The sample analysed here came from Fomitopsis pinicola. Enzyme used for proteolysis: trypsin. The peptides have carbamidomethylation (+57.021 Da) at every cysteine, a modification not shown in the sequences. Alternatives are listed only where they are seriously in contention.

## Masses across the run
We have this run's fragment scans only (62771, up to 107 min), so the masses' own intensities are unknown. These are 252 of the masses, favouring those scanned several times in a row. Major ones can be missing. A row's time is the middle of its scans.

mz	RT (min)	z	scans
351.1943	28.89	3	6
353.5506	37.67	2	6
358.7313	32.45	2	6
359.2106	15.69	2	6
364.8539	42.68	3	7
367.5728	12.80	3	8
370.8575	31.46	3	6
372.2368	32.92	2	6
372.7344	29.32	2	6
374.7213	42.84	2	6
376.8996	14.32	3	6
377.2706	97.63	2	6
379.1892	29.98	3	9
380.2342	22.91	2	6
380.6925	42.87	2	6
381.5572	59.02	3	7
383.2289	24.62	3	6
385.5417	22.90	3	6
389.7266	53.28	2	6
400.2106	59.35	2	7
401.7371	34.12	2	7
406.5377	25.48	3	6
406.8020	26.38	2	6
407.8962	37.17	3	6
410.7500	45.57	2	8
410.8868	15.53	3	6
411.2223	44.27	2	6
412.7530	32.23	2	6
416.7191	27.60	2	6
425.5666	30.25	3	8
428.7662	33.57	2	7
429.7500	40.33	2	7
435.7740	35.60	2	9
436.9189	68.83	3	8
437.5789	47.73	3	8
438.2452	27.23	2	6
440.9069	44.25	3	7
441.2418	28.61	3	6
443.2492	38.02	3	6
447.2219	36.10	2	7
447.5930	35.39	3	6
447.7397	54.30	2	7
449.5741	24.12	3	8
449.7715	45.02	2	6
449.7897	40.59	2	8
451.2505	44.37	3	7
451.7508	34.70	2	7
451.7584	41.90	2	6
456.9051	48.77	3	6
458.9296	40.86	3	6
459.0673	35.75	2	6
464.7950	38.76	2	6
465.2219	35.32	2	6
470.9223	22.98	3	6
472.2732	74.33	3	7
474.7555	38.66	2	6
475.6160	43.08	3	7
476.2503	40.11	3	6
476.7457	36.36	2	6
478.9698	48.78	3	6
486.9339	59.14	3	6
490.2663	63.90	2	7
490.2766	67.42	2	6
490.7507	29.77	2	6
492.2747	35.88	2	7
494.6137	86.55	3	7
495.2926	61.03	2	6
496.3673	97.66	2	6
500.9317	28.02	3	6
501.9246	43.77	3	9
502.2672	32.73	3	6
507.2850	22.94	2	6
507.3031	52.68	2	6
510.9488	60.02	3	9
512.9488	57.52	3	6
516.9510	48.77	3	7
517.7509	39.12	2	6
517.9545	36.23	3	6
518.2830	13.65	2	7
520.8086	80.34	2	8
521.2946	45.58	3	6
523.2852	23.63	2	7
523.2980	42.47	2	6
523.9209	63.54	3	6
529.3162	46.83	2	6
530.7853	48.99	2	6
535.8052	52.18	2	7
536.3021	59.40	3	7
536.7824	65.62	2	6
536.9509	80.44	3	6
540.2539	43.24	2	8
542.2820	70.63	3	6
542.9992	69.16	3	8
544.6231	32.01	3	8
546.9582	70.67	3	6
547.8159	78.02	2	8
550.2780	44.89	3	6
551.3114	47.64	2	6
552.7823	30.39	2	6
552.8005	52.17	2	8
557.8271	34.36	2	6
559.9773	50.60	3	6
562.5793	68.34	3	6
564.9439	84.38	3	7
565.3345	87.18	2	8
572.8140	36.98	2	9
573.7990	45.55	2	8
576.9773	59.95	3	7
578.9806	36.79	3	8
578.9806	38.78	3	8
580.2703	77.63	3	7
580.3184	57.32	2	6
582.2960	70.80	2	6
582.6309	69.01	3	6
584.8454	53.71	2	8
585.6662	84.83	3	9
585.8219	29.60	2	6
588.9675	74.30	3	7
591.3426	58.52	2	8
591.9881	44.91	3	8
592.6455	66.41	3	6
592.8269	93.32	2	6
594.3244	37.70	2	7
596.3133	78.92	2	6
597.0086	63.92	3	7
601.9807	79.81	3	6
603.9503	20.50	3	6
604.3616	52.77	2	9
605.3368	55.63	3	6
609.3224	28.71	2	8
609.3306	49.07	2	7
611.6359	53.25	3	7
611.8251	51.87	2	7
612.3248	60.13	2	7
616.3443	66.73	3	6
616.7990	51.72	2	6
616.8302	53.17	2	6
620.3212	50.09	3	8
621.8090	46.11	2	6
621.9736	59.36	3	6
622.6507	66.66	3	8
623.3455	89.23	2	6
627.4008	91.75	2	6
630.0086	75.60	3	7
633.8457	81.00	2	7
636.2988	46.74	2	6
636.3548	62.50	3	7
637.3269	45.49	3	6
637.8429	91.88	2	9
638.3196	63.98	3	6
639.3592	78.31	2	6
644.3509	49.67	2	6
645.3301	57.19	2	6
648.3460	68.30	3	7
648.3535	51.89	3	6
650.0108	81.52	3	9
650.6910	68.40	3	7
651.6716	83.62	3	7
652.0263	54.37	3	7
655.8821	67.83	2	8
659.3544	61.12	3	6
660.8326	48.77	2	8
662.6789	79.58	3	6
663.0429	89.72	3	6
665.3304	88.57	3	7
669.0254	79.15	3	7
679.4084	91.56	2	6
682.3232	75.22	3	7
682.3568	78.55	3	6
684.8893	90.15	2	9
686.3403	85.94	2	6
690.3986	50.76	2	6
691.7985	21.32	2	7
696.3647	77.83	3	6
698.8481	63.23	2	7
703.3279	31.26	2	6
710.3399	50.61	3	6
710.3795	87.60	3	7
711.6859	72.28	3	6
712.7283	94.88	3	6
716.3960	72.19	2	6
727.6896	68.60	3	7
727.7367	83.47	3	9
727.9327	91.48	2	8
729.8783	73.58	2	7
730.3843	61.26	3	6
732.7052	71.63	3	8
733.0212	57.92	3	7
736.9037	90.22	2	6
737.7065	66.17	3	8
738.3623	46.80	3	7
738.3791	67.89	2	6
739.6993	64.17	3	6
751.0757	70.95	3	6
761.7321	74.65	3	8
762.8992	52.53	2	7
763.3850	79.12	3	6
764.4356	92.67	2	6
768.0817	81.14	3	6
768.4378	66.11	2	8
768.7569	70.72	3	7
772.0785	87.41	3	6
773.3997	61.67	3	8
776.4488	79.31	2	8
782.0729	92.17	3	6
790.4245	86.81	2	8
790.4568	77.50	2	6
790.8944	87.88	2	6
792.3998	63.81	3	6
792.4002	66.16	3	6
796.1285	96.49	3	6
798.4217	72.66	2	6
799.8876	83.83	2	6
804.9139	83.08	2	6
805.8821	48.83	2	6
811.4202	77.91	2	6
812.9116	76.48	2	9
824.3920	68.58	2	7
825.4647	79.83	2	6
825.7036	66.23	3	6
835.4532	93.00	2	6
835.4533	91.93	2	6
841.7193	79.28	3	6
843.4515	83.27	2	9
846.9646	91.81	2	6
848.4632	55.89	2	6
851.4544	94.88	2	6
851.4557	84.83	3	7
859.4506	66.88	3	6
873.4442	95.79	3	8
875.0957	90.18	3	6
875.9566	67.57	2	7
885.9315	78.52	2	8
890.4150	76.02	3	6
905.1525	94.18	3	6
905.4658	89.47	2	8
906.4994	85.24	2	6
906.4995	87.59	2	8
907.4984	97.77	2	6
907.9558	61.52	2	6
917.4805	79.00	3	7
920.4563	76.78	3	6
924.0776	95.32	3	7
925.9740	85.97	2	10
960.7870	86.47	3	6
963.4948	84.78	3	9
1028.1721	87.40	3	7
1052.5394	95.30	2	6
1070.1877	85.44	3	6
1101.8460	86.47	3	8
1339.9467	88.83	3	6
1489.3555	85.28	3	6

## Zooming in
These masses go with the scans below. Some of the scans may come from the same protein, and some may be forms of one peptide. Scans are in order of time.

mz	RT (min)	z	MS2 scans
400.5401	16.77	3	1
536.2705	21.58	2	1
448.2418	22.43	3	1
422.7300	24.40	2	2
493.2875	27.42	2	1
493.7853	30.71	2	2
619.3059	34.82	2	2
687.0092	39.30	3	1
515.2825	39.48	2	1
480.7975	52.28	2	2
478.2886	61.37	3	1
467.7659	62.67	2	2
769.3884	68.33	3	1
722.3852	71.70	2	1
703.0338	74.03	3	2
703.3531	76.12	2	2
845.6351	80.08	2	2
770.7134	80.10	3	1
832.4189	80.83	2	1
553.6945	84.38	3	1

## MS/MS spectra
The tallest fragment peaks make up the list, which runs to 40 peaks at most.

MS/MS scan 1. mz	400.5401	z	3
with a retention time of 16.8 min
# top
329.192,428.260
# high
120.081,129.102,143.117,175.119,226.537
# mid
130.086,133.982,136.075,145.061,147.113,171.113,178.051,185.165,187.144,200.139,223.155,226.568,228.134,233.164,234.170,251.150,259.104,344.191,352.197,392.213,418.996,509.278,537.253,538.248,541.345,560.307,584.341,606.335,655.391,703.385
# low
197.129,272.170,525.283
Peptide: no peptide assigned
Seems to contain ions of: GSNIVGPR [z=2] - b2 145.06, y1 175.12, b3 259.10, y2 272.17, y3 329.19, y4 428.26, y5 541.35, y6 655.39

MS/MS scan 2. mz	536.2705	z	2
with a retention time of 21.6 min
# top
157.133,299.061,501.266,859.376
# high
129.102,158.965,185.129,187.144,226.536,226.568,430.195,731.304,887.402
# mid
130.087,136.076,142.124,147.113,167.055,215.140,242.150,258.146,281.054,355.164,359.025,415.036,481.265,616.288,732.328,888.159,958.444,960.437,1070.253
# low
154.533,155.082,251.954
Peptide: LAGVDDPEQK
Probability: 99%
Protein: GMP synthase [glutamine-hydrolyzing] (FOMPIDRAFT_1161212, S8E9L4, Fomitopsis schrenkii)
Ions assigned:
* 501.27 = y4
* 157.13 = a2
* 129.10 = y1-H2O
* 887.40 = y8
* 185.13 = b2
* 958.44 = y9
* 242.15 = b3
* 147.11 = y1
* 258.15 = y2-NH3
* 130.09 = y1-NH3
* 616.29 = y5

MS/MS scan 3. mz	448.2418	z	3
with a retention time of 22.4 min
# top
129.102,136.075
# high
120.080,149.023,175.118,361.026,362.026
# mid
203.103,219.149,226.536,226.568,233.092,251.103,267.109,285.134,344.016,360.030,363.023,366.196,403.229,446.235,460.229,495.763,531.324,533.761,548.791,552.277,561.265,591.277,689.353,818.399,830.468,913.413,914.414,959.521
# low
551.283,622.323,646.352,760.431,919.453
Peptide: VFHEALDKVER
Probability: 99%
Protein: CBS-domain-containing protein (FOMPIDRAFT_1024352, S8E6X9, Fomitopsis schrenkii)
Ions assigned:
* 120.08 = imm. F
* 175.12 = y1
* 548.79 = y9^2+
* 403.23 = y3
* 959.52 = y8
* 830.47 = y7
* 219.15 = a2
* 366.20 = b3-H2O
* 531.32 = y4
* 646.35 = y5
* 622.32 = y10^2+
Likely also present: YDFTEKDEAAR [z=3] - y4 446.24, y5 561.27, y6 689.35, y7 818.40, y8 919.45

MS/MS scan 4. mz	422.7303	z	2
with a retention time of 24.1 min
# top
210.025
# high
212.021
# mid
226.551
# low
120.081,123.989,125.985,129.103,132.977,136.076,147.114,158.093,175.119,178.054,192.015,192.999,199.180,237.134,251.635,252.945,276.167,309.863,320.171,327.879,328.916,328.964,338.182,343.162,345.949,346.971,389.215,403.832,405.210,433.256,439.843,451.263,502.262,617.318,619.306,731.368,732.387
Peptide: INDLVDR
Probability: 80%
Alternatives: none of these 20%
Protein: Synaptobrevin homolog YKT6 (DAEQUDRAFT_747296, A0A165LSI1, Daedalea quercina), if the peptide is right
Ions assigned:
* 731.37 = y6
* 175.12 = y1
* 617.32 = y5
* 389.22 = y3
* 343.16 = b3
* 158.09 = y1-NH3

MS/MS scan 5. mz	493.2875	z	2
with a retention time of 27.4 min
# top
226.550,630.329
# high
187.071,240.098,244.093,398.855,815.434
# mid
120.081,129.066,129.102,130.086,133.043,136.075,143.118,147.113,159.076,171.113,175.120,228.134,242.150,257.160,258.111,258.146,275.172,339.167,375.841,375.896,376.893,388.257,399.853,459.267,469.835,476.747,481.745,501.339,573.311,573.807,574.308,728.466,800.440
Peptide: EQVQILQK
Probability: 95%
Protein: GMP synthase [glutamine-hydrolyzing] (FOMPIDRAFT_1161212, S8E9L4, Fomitopsis schrenkii)
Ions assigned:
* 240.10 = b2-H2O
* 258.15 = y2-NH3
* 728.47 = y6
* 129.10 = y1-H2O
* 339.17 = b3-H2O
* 147.11 = y1
* 501.34 = y4
* 388.26 = y3
* 275.17 = y2
* 130.09 = y1-NH3
* 257.16 = y2-H2O
* 258.11 = b2
Likely also present: DAGLGNGGLGR [z=2] - y1 175.12, b2 187.07, b3 244.09, y5 459.27, y6 573.31, y7 630.33, y9 800.44

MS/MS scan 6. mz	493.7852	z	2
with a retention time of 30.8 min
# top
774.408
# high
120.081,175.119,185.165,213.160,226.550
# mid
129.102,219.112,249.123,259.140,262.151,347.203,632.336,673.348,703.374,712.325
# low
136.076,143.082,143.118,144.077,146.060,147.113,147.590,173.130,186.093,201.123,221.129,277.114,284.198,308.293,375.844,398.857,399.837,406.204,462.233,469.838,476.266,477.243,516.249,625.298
Peptide: VIAAGLDATR
Probability: 99%
Protein: CBS-domain-containing protein (FOMPIDRAFT_1024352, S8E6X9, Fomitopsis schrenkii)
Ions assigned:
* 774.41 = y8
* 185.17 = a2
* 175.12 = y1
* 213.16 = b2
* 703.37 = y7
* 632.34 = y6
* 259.14 = y2-NH3
* 347.20 = y3
* 284.20 = b3
* 462.23 = y4
* 143.08 = internal AA

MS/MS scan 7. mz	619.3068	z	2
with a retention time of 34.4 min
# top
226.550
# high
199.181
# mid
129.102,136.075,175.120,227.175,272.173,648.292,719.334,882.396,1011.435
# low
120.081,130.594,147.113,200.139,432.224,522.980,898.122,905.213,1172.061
Peptide: LLEYATDEQR
Probability: 99%
Protein: ARM repeat-containing protein (DAEQUDRAFT_385844, A0A165P285, Daedalea quercina)
Ions assigned:
* 199.18 = a2
* 1011.44 = y8
* 882.40 = y7
* 719.33 = y6
* 175.12 = y1
* 227.18 = b2
* 648.29 = y5
* 136.08 = imm. Y
* 432.22 = y3

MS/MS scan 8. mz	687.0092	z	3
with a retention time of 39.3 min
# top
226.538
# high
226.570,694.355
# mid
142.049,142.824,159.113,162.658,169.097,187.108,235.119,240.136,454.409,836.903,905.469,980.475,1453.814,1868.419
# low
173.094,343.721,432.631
Peptide: VSAEGLDPHTTQVSTIM(+15.99)TR
Probability: 60%
Alternatives: none of these 40%
Protein: CBS-domain-containing protein (FOMPIDRAFT_1024352, S8E6X9, Fomitopsis schrenkii), if the peptide is right
Ions assigned:
* 694.36 = y12^2+
* 159.11 = a2
* 240.14 = b3-H2O
* 187.11 = b2
* 169.10 = b2-H2O
* 980.48 = y18^2+

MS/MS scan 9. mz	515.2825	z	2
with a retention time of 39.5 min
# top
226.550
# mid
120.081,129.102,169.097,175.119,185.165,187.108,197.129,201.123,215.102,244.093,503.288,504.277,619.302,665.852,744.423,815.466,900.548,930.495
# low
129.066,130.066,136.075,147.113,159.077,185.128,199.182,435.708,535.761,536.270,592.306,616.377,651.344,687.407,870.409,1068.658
Peptide: VDAGAIDQLK
Probability: 99%
Protein: ALDH-like protein (DAEQUDRAFT_813810, A0A165MSG5, Daedalea quercina)
Ions assigned:
* 215.10 = b2
* 129.10 = y1-H2O
* 815.47 = y8
* 187.11 = a2
* 930.50 = y9
* 244.09 = internal DAG
* 744.42 = y7
* 503.29 = y4
* 616.38 = y5
* 687.41 = y6
* 147.11 = y1

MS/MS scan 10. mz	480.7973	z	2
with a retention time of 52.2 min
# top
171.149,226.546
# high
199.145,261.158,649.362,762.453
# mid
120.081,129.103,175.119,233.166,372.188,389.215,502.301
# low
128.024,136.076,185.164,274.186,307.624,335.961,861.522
Peptide: VVLFIQGGK
Probability: 99%
Protein: CBS-domain-containing protein (FOMPIDRAFT_1024352, S8E6X9, Fomitopsis schrenkii)
Ions assigned:
* 171.15 = a2
* 762.45 = y7
* 199.15 = b2
* 649.36 = y6
* 261.16 = y3
* 120.08 = imm. F
* 389.22 = y4
* 502.30 = y5
* 129.10 = y1-H2O
* 372.19 = y4-NH3
* 861.52 = y8

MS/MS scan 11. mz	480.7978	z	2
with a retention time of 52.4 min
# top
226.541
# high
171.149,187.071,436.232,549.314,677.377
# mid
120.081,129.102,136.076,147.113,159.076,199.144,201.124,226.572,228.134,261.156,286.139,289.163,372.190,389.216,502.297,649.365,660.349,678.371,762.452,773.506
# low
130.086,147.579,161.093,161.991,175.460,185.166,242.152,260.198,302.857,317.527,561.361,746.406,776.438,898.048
The same precursor as scan 10 and at about the same time. Shared peaks include that scan's b2, y3, y4, y5, y6 and y7.
Peptide: VVLFIQGGK
Probability: 99%
Protein: CBS-domain-containing protein (FOMPIDRAFT_1024352, S8E6X9, Fomitopsis schrenkii)
Ions assigned:
* 171.15 = a2
* 762.45 = y7
* 120.08 = imm. F
* 129.10 = y1-H2O
* 199.14 = b2
* 502.30 = y5
* 261.16 = y3
* 389.22 = y4
* 649.37 = y6
* 372.19 = y4-NH3
* 147.11 = y1
* 130.09 = y1-NH3
Likely also present: DAVQIFGGR [z=2] - b2 187.07, b3 286.14, y3 289.16, y4 436.23, y5 549.31, y6 677.38, y7 776.44

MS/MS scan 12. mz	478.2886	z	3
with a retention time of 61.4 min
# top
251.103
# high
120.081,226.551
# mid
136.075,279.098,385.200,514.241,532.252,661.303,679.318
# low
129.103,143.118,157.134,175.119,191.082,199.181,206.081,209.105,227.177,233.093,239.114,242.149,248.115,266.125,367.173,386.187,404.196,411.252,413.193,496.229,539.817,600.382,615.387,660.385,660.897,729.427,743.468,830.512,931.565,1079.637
Peptide: IAGIFTSKDIVLR
Probability: 99%
Protein: CBS-domain-containing protein (FOMPIDRAFT_1024352, S8E6X9, Fomitopsis schrenkii)
Ions assigned:
* 120.08 = imm. F
* 830.51 = y7
* 157.13 = a2
* 931.57 = y8
* 615.39 = y5
* 175.12 = y1
* 539.82 = y9^2+
* 660.39 = y12^2+
* 743.47 = y6
* 242.15 = b3

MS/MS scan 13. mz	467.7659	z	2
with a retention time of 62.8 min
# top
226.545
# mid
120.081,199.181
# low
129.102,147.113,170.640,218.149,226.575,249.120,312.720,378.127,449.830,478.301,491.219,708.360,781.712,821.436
Peptide: LLDDFIAK
Probability: 99%
Protein: Synaptobrevin homolog YKT6 (DAEQUDRAFT_747296, A0A165LSI1, Daedalea quercina)
Ions assigned:
* 120.08 = imm. F
* 199.18 = a2
* 129.10 = y1-H2O
* 708.36 = y6
* 378.13 = internal DDF
* 147.11 = y1
* 478.30 = y4
* 218.15 = y2
* 821.44 = y7

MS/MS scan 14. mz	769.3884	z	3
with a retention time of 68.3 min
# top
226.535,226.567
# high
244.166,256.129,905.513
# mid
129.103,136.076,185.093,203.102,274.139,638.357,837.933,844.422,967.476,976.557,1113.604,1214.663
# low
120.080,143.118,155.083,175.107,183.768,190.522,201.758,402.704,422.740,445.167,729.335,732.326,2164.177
Peptide: TTAVCVMETVTHAPGLPAPEPK
Probability: 90%
Protein: CBS-domain-containing protein (FOMPIDRAFT_1024352, S8E6X9, Fomitopsis schrenkii)
Ions assigned:
* 244.17 = y2
* 256.13 = b3-H2O
* 905.51 = y9
* 185.09 = b2-H2O
* 638.36 = y6
* 274.14 = b3
* 203.10 = b2
* 967.48 = b19^2+
* 1214.66 = y12
* 976.56 = y10
* 1113.60 = y11
* 129.10 = y1-H2O
* 837.93 = y16^2+
* 175.11 = a2
* 155.08 = internal PG

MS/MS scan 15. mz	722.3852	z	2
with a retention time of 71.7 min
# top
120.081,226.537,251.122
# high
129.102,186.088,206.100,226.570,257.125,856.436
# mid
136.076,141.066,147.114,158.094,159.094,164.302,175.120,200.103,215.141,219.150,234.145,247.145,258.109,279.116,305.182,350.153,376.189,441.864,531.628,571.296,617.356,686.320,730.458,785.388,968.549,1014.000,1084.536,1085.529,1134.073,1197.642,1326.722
Peptide: VFLDIAVDGNPAGR
Probability: 99%
Protein: Peptidyl-prolyl cis-trans isomerase (FOMPIDRAFT_18340, S8F4X7, Fomitopsis schrenkii)
Ions assigned:
* 120.08 = imm. F
* 856.44 = y9
* 219.15 = a2
* 247.15 = b2
* 686.32 = y7
* 571.30 = y6
* 785.39 = y8
* 1084.54 = y11
* 175.12 = y1
* 376.19 = internal FLD
* 158.09 = y1-NH3
* 1197.64 = y12

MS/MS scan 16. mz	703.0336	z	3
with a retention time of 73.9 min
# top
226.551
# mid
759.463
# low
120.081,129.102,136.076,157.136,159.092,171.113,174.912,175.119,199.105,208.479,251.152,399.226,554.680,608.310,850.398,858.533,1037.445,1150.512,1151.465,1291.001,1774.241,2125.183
Peptide: HLPVCNEEGNVVGLLDITK
Probability: 90%
Protein: CBS-domain-containing protein (FOMPIDRAFT_1024352, S8E6X9, Fomitopsis schrenkii)
Ions assigned:
* 759.46 = y7
* 251.15 = b2
* 1150.51 = b10
* 858.53 = y8
* 129.10 = y1-H2O
* 850.40 = b7
* 399.23 = internal GLLD

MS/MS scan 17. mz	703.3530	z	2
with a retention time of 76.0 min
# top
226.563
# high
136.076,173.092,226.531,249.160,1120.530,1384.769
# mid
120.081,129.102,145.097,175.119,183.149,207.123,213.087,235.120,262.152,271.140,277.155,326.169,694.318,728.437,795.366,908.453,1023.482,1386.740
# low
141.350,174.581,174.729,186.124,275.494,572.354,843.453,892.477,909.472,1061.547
Peptide: TALPDLTSVMDSR
Probability: 99%
Protein: CBS-domain-containing protein (FOMPIDRAFT_1024352, S8E6X9, Fomitopsis schrenkii)
Ions assigned:
* 1120.53 = y10
* 173.09 = b2
* 262.15 = y2
* 908.45 = y8
* 795.37 = y7
* 175.12 = y1
* 1023.48 = y9
* 145.10 = a2
* 694.32 = y6
* 326.17 = internal LPD

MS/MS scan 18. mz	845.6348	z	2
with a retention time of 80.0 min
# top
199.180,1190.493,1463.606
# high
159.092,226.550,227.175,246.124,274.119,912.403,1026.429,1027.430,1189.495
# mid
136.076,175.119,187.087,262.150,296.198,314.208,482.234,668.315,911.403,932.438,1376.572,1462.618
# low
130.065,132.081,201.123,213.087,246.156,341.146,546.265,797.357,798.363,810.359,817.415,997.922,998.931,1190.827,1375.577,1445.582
Peptide: none found
Seems to contain ions of: LISWYDNEWGYSR [z=2] - y1 175.12, b2 227.18, y2 262.15, b3 314.21, y4 482.23, y5 668.32, y6 797.36, y7 911.40, y8 1026.43, y9 1189.50, y10 1375.58

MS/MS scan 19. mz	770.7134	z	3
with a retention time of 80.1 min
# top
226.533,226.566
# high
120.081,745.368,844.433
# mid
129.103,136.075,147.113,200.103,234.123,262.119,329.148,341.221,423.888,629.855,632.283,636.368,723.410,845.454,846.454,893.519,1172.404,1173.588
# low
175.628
Peptide: RTDCVLVVDDDEGLSGIFTAK
Probability: 90%
Protein: CBS-domain-containing protein (FOMPIDRAFT_1024352, S8E6X9, Fomitopsis schrenkii)
Ions assigned:
* 844.43 = b7
* 745.37 = b6
* 120.08 = imm. F
* 723.41 = y7
* 632.28 = b5
* 636.37 = y6
* 147.11 = y1
* 129.10 = y1-H2O
* 893.52 = y9

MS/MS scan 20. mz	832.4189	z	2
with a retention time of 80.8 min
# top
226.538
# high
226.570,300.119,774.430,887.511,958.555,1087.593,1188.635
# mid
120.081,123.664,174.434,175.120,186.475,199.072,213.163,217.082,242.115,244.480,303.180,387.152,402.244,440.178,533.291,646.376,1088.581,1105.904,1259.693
Peptide: DTTSATEALQLMVQR
Probability: 99%
Protein: CBS-domain-containing protein (FOMPIDRAFT_1024352, S8E6X9, Fomitopsis schrenkii)
Ions assigned:
* 1188.64 = y10
* 958.56 = y8
* 1087.59 = y9
* 887.51 = y7
* 774.43 = y6
* 300.12 = b3-H2O
* 646.38 = y5
* 303.18 = y2
* 533.29 = y4
* 175.12 = y1
* 1259.69 = y11
* 402.24 = y3
* 387.15 = b4-H2O
* 217.08 = b2
* 199.07 = b2-H2O

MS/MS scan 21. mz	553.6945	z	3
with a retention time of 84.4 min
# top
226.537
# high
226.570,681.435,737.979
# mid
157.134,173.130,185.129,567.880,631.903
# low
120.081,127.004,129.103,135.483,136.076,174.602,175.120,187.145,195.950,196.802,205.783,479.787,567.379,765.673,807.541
Peptide: ALLVEGIRPVLPLIR
Probability: 90%
Protein: ARM repeat-containing protein (DAEQUDRAFT_385844, A0A165P285, Daedalea quercina)
Ions assigned:
* 737.98 = y13^2+
* 681.44 = y12^2+
* 157.13 = a2
* 631.90 = y11^2+
* 185.13 = b2
* 567.38 = y10^2+
* 175.12 = y1
* 807.54 = y7

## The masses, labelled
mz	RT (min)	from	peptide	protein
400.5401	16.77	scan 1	unknown	-
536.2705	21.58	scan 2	LAGVDDPEQK	GMP synthase [glutamine-hydrolyzing] (S8E9L4)
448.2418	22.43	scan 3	VFHEALDKVER	CBS-domain-containing protein (S8E6X9)
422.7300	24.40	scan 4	INDLVDR (uncertain)	Synaptobrevin homolog YKT6 (A0A165LSI1), if the peptide is right
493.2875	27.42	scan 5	EQVQILQK	GMP synthase [glutamine-hydrolyzing] (S8E9L4)
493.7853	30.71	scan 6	VIAAGLDATR	CBS-domain-containing protein (S8E6X9)
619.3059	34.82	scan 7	LLEYATDEQR	ARM repeat-containing protein (A0A165P285)
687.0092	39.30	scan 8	VSAEGLDPHTTQVSTIM(+15.99)TR (uncertain)	CBS-domain-containing protein (S8E6X9), if the peptide is right
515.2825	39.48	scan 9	VDAGAIDQLK	ALDH-like protein (A0A165MSG5)
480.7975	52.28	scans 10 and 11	VVLFIQGGK	CBS-domain-containing protein (S8E6X9)
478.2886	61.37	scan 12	IAGIFTSKDIVLR	CBS-domain-containing protein (S8E6X9)
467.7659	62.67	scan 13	LLDDFIAK	Synaptobrevin homolog YKT6 (A0A165LSI1)
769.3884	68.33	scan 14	TTAVCVMETVTHAPGLPAPEPK	CBS-domain-containing protein (S8E6X9)
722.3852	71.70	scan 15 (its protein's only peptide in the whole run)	VFLDIAVDGNPAGR	Peptidyl-prolyl cis-trans isomerase (S8F4X7) (rests on one peptide)
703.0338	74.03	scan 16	HLPVCNEEGNVVGLLDITK	CBS-domain-containing protein (S8E6X9)
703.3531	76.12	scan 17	TALPDLTSVMDSR	CBS-domain-containing protein (S8E6X9)
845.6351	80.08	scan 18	unknown	-
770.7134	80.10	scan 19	RTDCVLVVDDDEGLSGIFTAK	CBS-domain-containing protein (S8E6X9)
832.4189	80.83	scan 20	DTTSATEALQLMVQR	CBS-domain-containing protein (S8E6X9)
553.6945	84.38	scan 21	ALLVEGIRPVLPLIR	ARM repeat-containing protein (A0A165P285)

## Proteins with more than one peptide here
- Scans 2 and 5: 2 peptides of GMP synthase [glutamine-hydrolyzing] (FOMPIDRAFT_1161212, S8E9L4, Fomitopsis schrenkii). These scans cover residues 298-307 and 433-440 of its 539 residues.
- Scans 3, 6, 10, 11, 12, 14, 16, 17, 19 and 20: 9 peptides of CBS-domain-containing protein (FOMPIDRAFT_1024352, S8E6X9, Fomitopsis schrenkii). These scans cover residues 136-156, 187-201, 205-234, 277-289, 313-357 and 621-629 of its 716 residues. Scan 8 may belong here too.
- Scans 7 and 21: 2 peptides of ARM repeat-containing protein (DAEQUDRAFT_385844, A0A165P285, Daedalea quercina). These scans cover residues 583-592 and 820-834 of its 975 residues.